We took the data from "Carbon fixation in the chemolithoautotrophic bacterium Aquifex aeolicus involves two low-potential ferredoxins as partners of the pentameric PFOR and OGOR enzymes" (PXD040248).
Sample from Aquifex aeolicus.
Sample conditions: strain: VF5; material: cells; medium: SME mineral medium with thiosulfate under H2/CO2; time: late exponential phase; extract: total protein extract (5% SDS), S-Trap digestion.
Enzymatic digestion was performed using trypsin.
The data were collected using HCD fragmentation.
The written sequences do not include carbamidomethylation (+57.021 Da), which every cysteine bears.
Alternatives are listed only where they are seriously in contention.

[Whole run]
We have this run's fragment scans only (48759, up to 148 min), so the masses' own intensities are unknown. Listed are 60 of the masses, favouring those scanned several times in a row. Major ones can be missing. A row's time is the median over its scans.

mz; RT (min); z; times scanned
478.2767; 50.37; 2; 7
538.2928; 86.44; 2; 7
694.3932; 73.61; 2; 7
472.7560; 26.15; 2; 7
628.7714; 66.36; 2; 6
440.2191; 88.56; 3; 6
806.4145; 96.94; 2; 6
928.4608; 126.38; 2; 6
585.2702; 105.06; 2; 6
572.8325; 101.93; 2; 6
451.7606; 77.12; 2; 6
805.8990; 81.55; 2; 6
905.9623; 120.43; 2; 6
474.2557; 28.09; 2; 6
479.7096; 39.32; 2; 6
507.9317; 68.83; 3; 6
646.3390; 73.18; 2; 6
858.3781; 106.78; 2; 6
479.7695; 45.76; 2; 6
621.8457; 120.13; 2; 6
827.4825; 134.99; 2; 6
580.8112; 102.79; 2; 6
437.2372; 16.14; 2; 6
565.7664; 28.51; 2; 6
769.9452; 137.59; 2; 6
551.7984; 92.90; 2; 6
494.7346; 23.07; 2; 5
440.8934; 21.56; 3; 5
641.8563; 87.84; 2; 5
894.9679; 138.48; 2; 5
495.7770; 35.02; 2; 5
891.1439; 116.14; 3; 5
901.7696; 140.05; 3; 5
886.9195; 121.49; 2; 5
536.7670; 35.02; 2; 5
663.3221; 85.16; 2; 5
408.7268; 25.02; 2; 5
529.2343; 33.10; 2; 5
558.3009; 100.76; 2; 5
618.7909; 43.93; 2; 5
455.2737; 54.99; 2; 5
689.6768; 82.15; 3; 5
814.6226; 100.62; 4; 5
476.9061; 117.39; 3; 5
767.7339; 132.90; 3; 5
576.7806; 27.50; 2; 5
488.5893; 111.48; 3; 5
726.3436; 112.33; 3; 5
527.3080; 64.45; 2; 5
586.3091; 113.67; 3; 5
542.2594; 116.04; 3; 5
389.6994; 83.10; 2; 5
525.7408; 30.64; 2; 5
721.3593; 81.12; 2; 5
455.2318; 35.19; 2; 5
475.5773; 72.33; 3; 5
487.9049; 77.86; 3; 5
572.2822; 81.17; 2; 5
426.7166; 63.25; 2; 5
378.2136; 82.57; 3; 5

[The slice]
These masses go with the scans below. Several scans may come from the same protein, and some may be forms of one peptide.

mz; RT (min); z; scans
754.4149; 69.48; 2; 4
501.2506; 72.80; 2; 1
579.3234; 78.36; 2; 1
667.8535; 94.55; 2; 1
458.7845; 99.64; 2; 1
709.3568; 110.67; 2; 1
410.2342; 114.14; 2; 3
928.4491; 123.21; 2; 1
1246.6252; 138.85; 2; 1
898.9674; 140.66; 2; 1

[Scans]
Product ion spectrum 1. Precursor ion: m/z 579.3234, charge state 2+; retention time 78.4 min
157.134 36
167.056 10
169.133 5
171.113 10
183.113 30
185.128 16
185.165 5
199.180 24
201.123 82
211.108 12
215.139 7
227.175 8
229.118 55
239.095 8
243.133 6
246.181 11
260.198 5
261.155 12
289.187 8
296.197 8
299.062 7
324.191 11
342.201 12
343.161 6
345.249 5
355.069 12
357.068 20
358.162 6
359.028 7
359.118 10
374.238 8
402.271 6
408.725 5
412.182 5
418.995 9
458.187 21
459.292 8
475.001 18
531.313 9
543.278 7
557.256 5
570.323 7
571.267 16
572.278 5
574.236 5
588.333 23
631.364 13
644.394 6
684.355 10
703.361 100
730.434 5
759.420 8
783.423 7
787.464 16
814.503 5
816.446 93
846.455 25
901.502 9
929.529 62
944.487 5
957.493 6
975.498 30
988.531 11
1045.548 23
Proposed sequence: EVIIDENVVK
Confidence in the match: 99%
Protein: ATP-dependent Clp protease ATP-binding subunit ClpX (clpX, O67356)
What each peak is:
int(II-CO)	199.180
a2	201.123
b2-H2O	211.108
int(II)	227.175
b2	229.118
y2	246.181
b3-H2O	324.191
b3	342.201
int(ENV)	343.161
y3	345.249
int(IDE)	358.162
int(DEN)	359.118
y7++	408.725
int(DENV)	458.187
y4	459.292
y5	588.333
y6	703.361
y7	816.446
y8	929.529
Looks chimeric with: ALESDIEIAAK (2+), giving b2 185.128, y3 289.187, y4 402.271, y5 531.313, y6 644.394, y7 759.420, y8 846.455, y9 975.498

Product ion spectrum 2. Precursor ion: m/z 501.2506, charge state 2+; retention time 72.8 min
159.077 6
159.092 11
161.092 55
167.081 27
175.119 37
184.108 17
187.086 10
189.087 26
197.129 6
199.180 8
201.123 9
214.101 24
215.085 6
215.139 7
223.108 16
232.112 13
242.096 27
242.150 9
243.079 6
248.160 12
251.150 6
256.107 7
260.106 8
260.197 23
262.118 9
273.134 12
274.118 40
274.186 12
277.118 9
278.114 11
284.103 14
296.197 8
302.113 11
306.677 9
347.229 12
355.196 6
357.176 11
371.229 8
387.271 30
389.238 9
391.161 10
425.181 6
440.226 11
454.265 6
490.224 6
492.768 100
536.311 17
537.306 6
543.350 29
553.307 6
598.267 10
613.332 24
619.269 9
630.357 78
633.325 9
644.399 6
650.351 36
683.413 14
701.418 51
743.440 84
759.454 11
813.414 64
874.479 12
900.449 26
Proposed sequence: TSYNFELK
Confidence in the match: 99%
Protein: ATP-dependent Clp protease ATP-binding subunit ClpX (clpX, O67356)
What each peak is:
a2	161.092
b2	189.087
y2	260.197
y3-H2O	371.229
y3	389.238
int(NFE)	391.161
int(YNF)	425.181
y4	536.311
y5-NH3	633.325
y5	650.351
y6	813.414
y7	900.449
Looks chimeric with: QMIQDIVR (2+), giving y1 175.119, b2 260.106, y2 274.186, y3 387.271, y5 630.357, y6 743.440, y7 874.479

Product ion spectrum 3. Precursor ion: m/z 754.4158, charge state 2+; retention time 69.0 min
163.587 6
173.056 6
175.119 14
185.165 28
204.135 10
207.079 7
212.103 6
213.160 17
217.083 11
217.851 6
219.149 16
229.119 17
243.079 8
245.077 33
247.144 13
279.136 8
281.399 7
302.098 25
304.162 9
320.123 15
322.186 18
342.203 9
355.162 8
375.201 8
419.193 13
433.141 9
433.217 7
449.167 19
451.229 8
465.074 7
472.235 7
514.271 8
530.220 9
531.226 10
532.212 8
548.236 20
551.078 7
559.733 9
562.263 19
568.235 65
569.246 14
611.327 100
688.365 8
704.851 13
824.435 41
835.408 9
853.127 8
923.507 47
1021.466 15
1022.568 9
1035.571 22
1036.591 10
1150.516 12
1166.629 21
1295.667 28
Proposed sequence: IVEGSVVNVPPQGGR
Confidence in the match: 99%
Protein: ATP-dependent Clp protease ATP-binding subunit ClpX (clpX, O67356)
What each peak is:
y1	175.119
a2	185.165
b2	213.160
b3	342.203
y5	514.271
y6	611.327
y8	824.435
y9	923.507
y10	1022.568
y12	1166.629
y13	1295.667

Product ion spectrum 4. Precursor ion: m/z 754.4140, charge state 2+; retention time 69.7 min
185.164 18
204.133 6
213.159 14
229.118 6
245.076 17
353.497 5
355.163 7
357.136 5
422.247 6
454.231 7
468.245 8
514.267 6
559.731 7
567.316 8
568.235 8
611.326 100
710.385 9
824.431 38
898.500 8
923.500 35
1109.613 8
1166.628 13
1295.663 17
The same precursor as scan 3. The peaks in common include scan 3's b2, y5, y6, y8, y9, y12 and y13.
Proposed sequence: IVEGSVVNVPPQGGR
Confidence in the match: 99%
Protein: ATP-dependent Clp protease ATP-binding subunit ClpX (clpX, O67356)
What each peak is:
a2	185.164
b2	213.159
int(VE)	229.118
b5-H2O	468.245
y5	514.267
b6-H2O	567.316
y6	611.326
y7	710.385
y8	824.431
y9	923.500
y11	1109.613
y12	1166.628
y13	1295.663

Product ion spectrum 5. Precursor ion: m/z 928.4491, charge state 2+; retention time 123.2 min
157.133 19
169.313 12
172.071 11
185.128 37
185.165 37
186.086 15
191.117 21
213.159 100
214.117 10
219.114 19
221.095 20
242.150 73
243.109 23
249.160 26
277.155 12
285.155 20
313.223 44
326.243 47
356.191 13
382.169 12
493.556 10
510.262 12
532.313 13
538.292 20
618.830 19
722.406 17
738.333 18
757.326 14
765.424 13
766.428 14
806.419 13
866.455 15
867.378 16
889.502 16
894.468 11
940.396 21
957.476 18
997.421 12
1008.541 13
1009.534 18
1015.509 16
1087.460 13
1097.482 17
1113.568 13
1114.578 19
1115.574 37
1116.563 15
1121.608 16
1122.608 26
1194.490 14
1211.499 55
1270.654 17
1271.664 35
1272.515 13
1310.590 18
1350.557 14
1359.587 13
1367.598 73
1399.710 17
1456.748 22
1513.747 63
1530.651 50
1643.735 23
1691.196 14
Proposed sequence: VIIYGVNTEEDFEEAK
Confidence in the match: 99%
Protein: HDOD domain-containing protein (aq_2044, O67832)
What each peak is:
a2	185.165
b2	213.159
b3	326.243
y6	738.333
y13-NH3++	757.326
y7	867.378
y9	1097.482
y10-NH3	1194.490
y10	1211.499
y11	1310.590
y12-NH3	1350.557
y12	1367.598
y13	1530.651
y14	1643.735

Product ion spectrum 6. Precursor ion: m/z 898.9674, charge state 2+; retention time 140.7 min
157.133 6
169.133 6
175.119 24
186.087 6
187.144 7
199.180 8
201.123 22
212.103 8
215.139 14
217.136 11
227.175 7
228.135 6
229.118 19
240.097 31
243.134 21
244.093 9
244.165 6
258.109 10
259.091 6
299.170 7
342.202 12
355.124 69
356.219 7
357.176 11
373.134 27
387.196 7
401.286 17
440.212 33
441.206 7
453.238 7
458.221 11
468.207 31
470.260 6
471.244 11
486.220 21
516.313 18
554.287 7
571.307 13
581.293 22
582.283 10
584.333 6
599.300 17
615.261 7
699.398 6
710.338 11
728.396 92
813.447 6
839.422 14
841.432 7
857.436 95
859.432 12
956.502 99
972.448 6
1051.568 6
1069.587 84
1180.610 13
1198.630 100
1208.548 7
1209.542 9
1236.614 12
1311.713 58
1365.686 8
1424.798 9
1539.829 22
Proposed sequence: EQDLLELVEPDDLIR
Confidence in the match: 99%
Protein: ATP-dependent Clp protease ATP-binding subunit ClpX (clpX, O67356)
What each peak is:
y1	175.119
int(LL-CO)	199.180
int(DL-CO)	201.123
int(LE-CO)	215.139
int(LL)	227.175
int(DL)	229.118
b2-H2O	240.097
int(LE)	243.134
int(QD)	244.093
b2	258.109
int(DLL)	342.202
b3-H2O	355.124
int(LLE)	356.219
int(QDL)	357.176
b3	373.134
y3	401.286
a4	458.221
b4-H2O	468.207
int(QDLL)	470.260
int(DLLE)	471.244
b4	486.220
y4	516.313
a5	571.307
b5-H2O	581.293
b5-NH3	582.283
b5	599.300
b6-H2O	710.338
y6	728.396
y7-H2O	839.422
b7	841.432
y7	857.436
y8	956.502
y9-H2O	1051.568
y9	1069.587
y10-H2O	1180.610
y10	1198.630
y11	1311.713
y12	1424.798
y13	1539.829

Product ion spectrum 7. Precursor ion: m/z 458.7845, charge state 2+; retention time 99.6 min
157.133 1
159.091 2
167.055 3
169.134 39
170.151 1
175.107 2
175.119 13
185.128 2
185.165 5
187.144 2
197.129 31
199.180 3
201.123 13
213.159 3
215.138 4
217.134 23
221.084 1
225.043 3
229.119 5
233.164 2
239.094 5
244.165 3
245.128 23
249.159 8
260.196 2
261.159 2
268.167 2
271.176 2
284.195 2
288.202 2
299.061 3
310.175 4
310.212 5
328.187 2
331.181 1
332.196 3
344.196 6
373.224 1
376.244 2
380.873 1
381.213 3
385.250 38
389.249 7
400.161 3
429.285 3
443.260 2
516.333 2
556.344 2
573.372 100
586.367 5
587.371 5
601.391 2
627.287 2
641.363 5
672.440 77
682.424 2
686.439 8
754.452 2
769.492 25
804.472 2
Proposed sequence: FPVIATLR
Confidence in the match: 99%
Protein: ATP-dependent Clp protease ATP-binding subunit ClpX (clpX, O67356)
What each peak is:
int(IA-CO)	157.133
int(PV-CO)	169.134
y1	175.119
int(IA)	185.128
int(VI-CO)	185.165
int(TL-CO)	187.144
int(PV)	197.129
int(VI)	213.159
int(TL)	215.138
a2	217.134
b2	245.128
y2-NH3	271.176
int(VIA)	284.195
y2	288.202
int(PVI)	310.212
b3	344.196
y7-H2O++	376.244
y7++	385.250
y3	389.249
y4-NH3	443.260
y5-NH3	556.344
y5	573.372
y6	672.440
y7	769.492

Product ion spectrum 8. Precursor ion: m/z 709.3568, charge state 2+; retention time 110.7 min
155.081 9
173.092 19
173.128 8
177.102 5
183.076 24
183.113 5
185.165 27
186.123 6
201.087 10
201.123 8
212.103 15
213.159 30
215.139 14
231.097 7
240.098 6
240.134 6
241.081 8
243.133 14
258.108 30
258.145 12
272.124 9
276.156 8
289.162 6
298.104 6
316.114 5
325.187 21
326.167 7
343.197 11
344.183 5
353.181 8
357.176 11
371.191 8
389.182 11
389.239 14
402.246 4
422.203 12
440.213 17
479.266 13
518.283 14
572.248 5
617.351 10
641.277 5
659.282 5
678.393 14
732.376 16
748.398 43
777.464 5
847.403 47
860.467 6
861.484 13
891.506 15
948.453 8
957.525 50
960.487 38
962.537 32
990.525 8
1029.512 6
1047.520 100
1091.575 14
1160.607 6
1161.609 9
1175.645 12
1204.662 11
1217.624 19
Proposed sequence: EAGLSLDDVELEK
Confidence in the match: 99%
Protein: ATP-dependent Clp protease ATP-binding subunit ClpX (clpX, O67356)
What each peak is:
a2	173.092
int(LS-CO)	173.128
b2-H2O	183.076
int(LS-H2O)	183.113
b2	201.087
int(LS)	201.123
int(EL-CO)	215.139
b3-H2O	240.098
int(EL)	243.133
b3	258.108
y2-H2O	258.145
y2	276.156
a4	343.197
b4-H2O	353.181
b4	371.191
y3	389.239
b5-H2O	440.213
y4	518.283
y5	617.351
y6	732.376
y7	847.403
y8	960.487
y9-H2O	1029.512
y9	1047.520
y10	1160.607
y10 M+1	1161.609
y11	1217.624

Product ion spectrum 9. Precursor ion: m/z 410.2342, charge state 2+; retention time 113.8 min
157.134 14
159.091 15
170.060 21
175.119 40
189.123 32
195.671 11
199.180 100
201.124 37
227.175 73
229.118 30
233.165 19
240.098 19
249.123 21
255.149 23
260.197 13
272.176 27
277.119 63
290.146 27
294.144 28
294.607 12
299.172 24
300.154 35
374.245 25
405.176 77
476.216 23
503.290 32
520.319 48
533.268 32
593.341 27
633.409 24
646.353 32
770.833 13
Proposed sequence: LIFEQAV
Confidence in the match: 45%
Not ruled out: something unlisted, 55%
Protein: ATP-dependent Clp protease ATP-binding subunit ClpX (clpX, O67356), if the peptide is right
What each peak is:
y2	189.123
a2	199.180
b2	227.175
y3-H2O	299.172
y3-NH3	300.154
b3	374.245
int(FEQ)	405.176
int(FEQA)	476.216
b4	503.290

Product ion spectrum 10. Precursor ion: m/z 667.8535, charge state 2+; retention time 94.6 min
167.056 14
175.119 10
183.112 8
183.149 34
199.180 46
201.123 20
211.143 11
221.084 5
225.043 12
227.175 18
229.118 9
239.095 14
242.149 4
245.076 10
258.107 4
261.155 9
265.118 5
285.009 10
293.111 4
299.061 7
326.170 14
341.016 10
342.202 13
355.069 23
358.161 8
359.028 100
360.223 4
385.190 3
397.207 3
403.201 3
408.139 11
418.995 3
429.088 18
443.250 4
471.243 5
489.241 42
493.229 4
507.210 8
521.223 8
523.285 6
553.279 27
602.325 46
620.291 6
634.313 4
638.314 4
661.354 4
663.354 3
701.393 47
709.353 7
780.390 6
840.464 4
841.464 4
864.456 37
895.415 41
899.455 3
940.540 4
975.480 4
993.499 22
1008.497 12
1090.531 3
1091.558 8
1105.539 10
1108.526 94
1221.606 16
Proposed sequence: ILDEYVIGQER
Confidence in the match: 99%
Protein: ATP-dependent Clp protease ATP-binding subunit ClpX (clpX, O67356)
What each peak is:
y1	175.119
a2	199.180
int(LD-CO)	201.123
b2	227.175
int(LD)	229.118
int(DE)	245.076
int(QE)	258.107
int(EY-CO)	265.118
int(EY)	293.111
b3	342.202
int(LDE)	358.161
int(DEY)	408.139
a4	443.250
b4	471.243
y4	489.241
int(DEYV)	507.210
int(LDEY)	521.223
y5	602.325
b5	634.313
y6	701.393
y7	864.456
y8-H2O	975.480
y8	993.499
y9	1108.526
y10	1221.606

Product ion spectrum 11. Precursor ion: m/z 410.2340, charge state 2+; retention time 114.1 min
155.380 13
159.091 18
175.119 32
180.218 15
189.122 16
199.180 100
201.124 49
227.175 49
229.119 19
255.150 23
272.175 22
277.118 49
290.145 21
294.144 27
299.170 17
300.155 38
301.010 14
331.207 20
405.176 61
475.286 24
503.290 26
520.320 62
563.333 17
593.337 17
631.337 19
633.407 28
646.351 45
Proposed sequence: LIFEQAV
Confidence in the match: 30%
Not ruled out: something unlisted, 70%
Protein: ATP-dependent Clp protease ATP-binding subunit ClpX (clpX, O67356), if the peptide is right
What each peak is:
y2	189.122
a2	199.180
b2	227.175
y3-H2O	299.170
y3-NH3	300.155
int(FEQ)	405.176
b4	503.290
b5	631.337

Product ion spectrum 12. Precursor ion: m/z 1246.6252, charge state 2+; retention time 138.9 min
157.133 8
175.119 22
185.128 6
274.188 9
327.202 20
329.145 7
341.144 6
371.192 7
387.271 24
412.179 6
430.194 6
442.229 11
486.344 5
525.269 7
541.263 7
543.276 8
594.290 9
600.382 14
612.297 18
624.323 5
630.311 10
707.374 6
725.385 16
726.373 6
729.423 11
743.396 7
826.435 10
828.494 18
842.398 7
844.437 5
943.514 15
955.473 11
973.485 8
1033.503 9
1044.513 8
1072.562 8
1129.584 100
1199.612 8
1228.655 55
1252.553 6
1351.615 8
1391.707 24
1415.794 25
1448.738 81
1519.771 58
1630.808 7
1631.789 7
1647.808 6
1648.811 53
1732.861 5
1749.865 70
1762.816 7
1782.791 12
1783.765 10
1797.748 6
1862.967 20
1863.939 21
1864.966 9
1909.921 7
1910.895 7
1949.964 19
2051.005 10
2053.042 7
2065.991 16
Proposed sequence: AIADATSLTEAGYVGEDVENVLVR
Confidence in the match: 99%
Protein: ATP-dependent Clp protease ATP-binding subunit ClpX (clpX, O67356)
What each peak is:
a2	157.133
y1	175.119
b2	185.128
y2	274.188
int(NVL)	327.202
b4	371.192
y3	387.271
b5	442.229
y4	486.344
b6-H2O	525.269
b6	543.276
y5	600.382
b7-H2O	612.297
b7	630.311
b8-H2O	725.385
y6	729.423
b8	743.396
b9-H2O	826.435
y7	828.494
b9	844.437
y8	943.514
b10-H2O	955.473
b10	973.485
b11	1044.513
y9	1072.562
y10	1129.584
y11	1228.655
y12	1391.707
y13	1448.738
y14	1519.771
y15-H2O	1630.808
y15-NH3	1631.789
y15	1648.811
y16	1749.865
y17	1862.967
y18	1949.964
y19	2051.005

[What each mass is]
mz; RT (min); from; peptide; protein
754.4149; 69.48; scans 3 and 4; IVEGSVVNVPPQGGR; clpX
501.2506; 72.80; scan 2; TSYNFELK; clpX
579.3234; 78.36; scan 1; EVIIDENVVK; clpX
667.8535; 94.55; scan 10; ILDEYVIGQER; clpX
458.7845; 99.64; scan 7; FPVIATLR; clpX
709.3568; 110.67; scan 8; EAGLSLDDVELEK; clpX
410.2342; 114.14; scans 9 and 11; LIFEQAV (only a guess); clpX, if the peptide is right
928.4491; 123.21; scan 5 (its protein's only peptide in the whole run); VIIYGVNTEEDFEEAK; HDOD domain-containing protein (O67832) (rests on one peptide)
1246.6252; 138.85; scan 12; AIADATSLTEAGYVGEDVENVLVR; clpX
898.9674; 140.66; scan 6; EQDLLELVEPDDLIR; clpX

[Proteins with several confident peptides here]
- Scans 1, 2, 3, 4, 6, 7, 8, 10 and 12: 8 peptides of ATP-dependent Clp protease ATP-binding subunit ClpX (clpX, O67356). These scans cover residues 50-57, 68-78, 98-110, 139-162, 213-227, 278-292, 303-310 and 390-399 of its 412 residues. Scans 9 and 11 may belong here too.